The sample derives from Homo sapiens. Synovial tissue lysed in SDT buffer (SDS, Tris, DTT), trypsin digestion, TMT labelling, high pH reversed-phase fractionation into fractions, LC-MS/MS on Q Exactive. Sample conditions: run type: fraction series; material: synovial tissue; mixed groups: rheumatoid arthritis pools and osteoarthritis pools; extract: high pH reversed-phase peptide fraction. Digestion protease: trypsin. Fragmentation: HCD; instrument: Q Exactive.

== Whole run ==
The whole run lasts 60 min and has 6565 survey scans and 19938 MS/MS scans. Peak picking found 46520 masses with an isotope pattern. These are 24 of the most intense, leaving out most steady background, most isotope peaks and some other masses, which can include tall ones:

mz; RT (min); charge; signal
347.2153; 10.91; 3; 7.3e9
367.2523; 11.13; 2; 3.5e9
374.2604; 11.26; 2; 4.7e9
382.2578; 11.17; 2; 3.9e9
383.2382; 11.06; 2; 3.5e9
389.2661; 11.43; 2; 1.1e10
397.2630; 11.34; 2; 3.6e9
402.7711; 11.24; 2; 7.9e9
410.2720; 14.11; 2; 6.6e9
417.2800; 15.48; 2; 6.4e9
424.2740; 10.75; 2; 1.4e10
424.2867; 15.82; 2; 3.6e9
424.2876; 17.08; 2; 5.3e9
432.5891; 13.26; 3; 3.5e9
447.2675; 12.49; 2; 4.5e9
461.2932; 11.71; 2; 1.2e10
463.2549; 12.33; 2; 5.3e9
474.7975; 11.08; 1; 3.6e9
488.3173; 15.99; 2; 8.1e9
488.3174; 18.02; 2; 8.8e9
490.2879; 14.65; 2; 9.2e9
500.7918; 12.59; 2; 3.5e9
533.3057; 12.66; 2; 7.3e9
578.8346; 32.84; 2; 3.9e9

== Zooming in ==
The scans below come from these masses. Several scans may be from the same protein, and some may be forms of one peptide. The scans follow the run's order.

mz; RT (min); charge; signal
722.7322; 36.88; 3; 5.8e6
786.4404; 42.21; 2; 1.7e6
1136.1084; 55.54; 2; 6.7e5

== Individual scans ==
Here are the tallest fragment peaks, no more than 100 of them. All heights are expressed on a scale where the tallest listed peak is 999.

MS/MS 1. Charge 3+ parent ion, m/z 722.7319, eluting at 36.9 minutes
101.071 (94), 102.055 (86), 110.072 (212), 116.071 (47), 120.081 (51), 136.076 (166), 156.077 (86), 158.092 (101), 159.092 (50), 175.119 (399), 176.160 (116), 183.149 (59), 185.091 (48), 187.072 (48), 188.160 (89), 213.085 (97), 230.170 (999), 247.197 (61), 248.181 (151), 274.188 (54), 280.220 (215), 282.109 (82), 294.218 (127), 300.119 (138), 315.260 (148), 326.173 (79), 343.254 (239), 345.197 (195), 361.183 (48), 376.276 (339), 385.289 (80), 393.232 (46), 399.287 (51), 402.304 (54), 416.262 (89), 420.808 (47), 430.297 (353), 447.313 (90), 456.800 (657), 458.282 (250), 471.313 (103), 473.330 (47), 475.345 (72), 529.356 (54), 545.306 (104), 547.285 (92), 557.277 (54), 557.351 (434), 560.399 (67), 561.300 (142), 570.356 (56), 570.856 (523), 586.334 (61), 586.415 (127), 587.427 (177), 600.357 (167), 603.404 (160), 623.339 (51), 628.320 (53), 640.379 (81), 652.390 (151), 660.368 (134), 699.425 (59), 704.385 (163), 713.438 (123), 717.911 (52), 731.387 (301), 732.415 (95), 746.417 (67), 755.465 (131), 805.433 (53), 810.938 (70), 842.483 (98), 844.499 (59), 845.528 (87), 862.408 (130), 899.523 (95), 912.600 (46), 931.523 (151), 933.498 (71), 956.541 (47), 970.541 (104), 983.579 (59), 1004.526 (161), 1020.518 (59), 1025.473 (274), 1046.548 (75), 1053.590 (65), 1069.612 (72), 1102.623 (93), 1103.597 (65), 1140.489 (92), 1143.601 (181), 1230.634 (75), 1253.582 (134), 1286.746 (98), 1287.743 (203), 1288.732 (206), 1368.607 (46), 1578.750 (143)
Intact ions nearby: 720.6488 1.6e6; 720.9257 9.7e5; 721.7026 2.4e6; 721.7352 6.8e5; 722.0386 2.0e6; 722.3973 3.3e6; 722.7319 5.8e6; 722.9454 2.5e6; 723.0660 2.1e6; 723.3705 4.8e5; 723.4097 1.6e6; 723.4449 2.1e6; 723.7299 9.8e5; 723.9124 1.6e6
Leading candidate: (tmt)-K(tmt)PLDIDYMGEEQLR selected as M+1
Conf.: 99%
Close rivals: none close
Source protein: Troponin T, slow skeletal muscle (TNNT1, P13805)
Peak annotations: Q immonium 101.071, E immonium 102.055, Y immonium 136.076, y(1)-NH3 158.092, y(1) 175.119, whole tag 230.170, b(1) 2+ 294.218, int(PLD) 326.173, b(3) 2+ 399.287, y(3) 416.262, b(4) 2+ 456.800, y(4) 545.306, b(6) 2+ 570.856, b(1) 587.427, b(7) 2+ 652.390, b(8) 2+ 717.911, b(9) 2+ 746.417, b(10) 2+ 810.938, y(7) 862.408, b(4) 912.600, y(8) 1025.473, y(9) 1140.489, y(10) 1253.582, b(7)-NH3 1286.746, b(7)-NH3 M+1 1287.743, y(11) 1368.607, y(13) 1578.750

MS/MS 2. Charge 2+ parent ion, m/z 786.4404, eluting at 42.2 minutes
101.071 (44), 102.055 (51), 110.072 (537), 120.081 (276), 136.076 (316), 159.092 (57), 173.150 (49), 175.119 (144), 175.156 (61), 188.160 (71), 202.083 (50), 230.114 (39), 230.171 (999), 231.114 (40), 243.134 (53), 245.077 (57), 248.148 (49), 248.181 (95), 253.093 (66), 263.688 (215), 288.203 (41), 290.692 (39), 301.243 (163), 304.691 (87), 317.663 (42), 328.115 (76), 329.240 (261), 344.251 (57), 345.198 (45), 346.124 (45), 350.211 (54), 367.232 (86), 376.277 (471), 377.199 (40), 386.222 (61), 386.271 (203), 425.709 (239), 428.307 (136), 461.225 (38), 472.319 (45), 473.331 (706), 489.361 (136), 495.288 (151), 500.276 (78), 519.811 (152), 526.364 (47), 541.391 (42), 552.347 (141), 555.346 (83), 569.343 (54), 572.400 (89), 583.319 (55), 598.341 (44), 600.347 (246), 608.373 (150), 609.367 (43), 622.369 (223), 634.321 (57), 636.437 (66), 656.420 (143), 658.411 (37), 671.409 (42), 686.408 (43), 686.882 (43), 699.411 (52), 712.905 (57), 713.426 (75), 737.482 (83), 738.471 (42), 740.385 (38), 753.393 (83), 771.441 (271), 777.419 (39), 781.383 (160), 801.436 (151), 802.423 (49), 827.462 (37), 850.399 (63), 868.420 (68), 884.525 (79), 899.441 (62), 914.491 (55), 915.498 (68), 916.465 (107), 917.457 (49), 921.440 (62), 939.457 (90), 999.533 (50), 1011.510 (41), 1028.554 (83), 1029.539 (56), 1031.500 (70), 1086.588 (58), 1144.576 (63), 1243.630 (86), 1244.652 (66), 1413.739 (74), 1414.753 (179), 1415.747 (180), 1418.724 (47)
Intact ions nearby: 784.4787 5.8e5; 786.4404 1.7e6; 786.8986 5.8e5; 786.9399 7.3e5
Leading candidate: (tmt)-VVLDDK(tmt)DYF
Conf.: 99%
Close rivals: none close
Source protein: 10 kDa heat shock protein, mitochondrial (HSPE1, P61604)
Peak annotations: F immonium 120.081, Y immonium 136.076, whole tag 230.171, a(1) 301.243, b(1) 329.240, b(2) 428.307, b(3) 541.391, b(7) 2+ 622.369, b(4) 656.420, b(5) 771.441, y(4) 801.436, y(5)-NH3 899.441, y(5) 916.465, y(6) 1031.500, y(7) 1144.576, y(8) 1243.630

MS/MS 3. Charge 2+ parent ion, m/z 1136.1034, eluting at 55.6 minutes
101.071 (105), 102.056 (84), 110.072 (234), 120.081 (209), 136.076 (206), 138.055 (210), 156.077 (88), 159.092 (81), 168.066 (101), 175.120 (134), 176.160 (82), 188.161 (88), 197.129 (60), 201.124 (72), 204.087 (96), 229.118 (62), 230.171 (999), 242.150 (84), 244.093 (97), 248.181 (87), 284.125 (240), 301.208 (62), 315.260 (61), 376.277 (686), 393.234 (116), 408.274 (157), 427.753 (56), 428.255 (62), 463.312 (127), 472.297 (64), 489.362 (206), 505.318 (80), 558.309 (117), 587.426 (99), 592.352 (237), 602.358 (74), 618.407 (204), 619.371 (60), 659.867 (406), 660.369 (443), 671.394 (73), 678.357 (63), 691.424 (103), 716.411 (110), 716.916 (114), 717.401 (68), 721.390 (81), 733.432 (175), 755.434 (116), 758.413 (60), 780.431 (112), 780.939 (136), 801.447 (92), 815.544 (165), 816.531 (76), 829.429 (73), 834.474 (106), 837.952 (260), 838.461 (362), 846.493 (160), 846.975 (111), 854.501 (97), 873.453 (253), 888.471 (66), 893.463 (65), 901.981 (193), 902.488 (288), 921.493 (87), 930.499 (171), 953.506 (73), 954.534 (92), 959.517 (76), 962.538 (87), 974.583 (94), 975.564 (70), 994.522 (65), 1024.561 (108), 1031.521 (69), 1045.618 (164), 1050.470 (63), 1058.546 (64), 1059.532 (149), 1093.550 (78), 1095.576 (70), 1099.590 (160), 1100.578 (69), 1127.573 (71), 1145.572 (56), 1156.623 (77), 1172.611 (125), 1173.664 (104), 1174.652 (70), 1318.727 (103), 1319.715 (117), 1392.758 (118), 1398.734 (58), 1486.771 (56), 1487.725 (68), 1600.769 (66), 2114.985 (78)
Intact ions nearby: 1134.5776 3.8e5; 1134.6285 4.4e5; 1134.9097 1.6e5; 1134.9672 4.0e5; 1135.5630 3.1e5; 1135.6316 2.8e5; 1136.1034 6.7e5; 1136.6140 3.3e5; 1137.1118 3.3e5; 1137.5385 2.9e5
Leading candidate: (tmt)-AQELSDWIHQLESEK(tmt)
Conf.: 99%
Close rivals: none close
Source protein: Troponin T, slow skeletal muscle (TNNT1, P13805)
Peak annotations: Q immonium 101.071, E immonium 102.056, H immonium 110.072, W immonium 159.092, whole tag 230.171, b(1) 301.208, y(1) 376.277, y(2) 505.318, b(3) 558.309, y(3) 592.352, b(4) 671.394, y(4) 721.390, y(5) 834.474, b(6) 873.453, y(6) 962.538, b(7) 1059.532, y(7) 1099.590, b(8) 1172.611

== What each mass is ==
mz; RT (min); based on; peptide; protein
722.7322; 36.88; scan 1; (tmt)-K(tmt)PLDIDYMGEEQLR selected as M+1; TNNT1
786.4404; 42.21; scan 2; (tmt)-VVLDDK(tmt)DYF; HSPE1
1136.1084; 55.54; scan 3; (tmt)-AQELSDWIHQLESEK(tmt); TNNT1

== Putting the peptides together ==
- Scans 1 and 3: 2 peptides of Troponin T, slow skeletal muscle (TNNT1, P13805). These scans cover residues 191-204 and 223-237 of its 278 residues.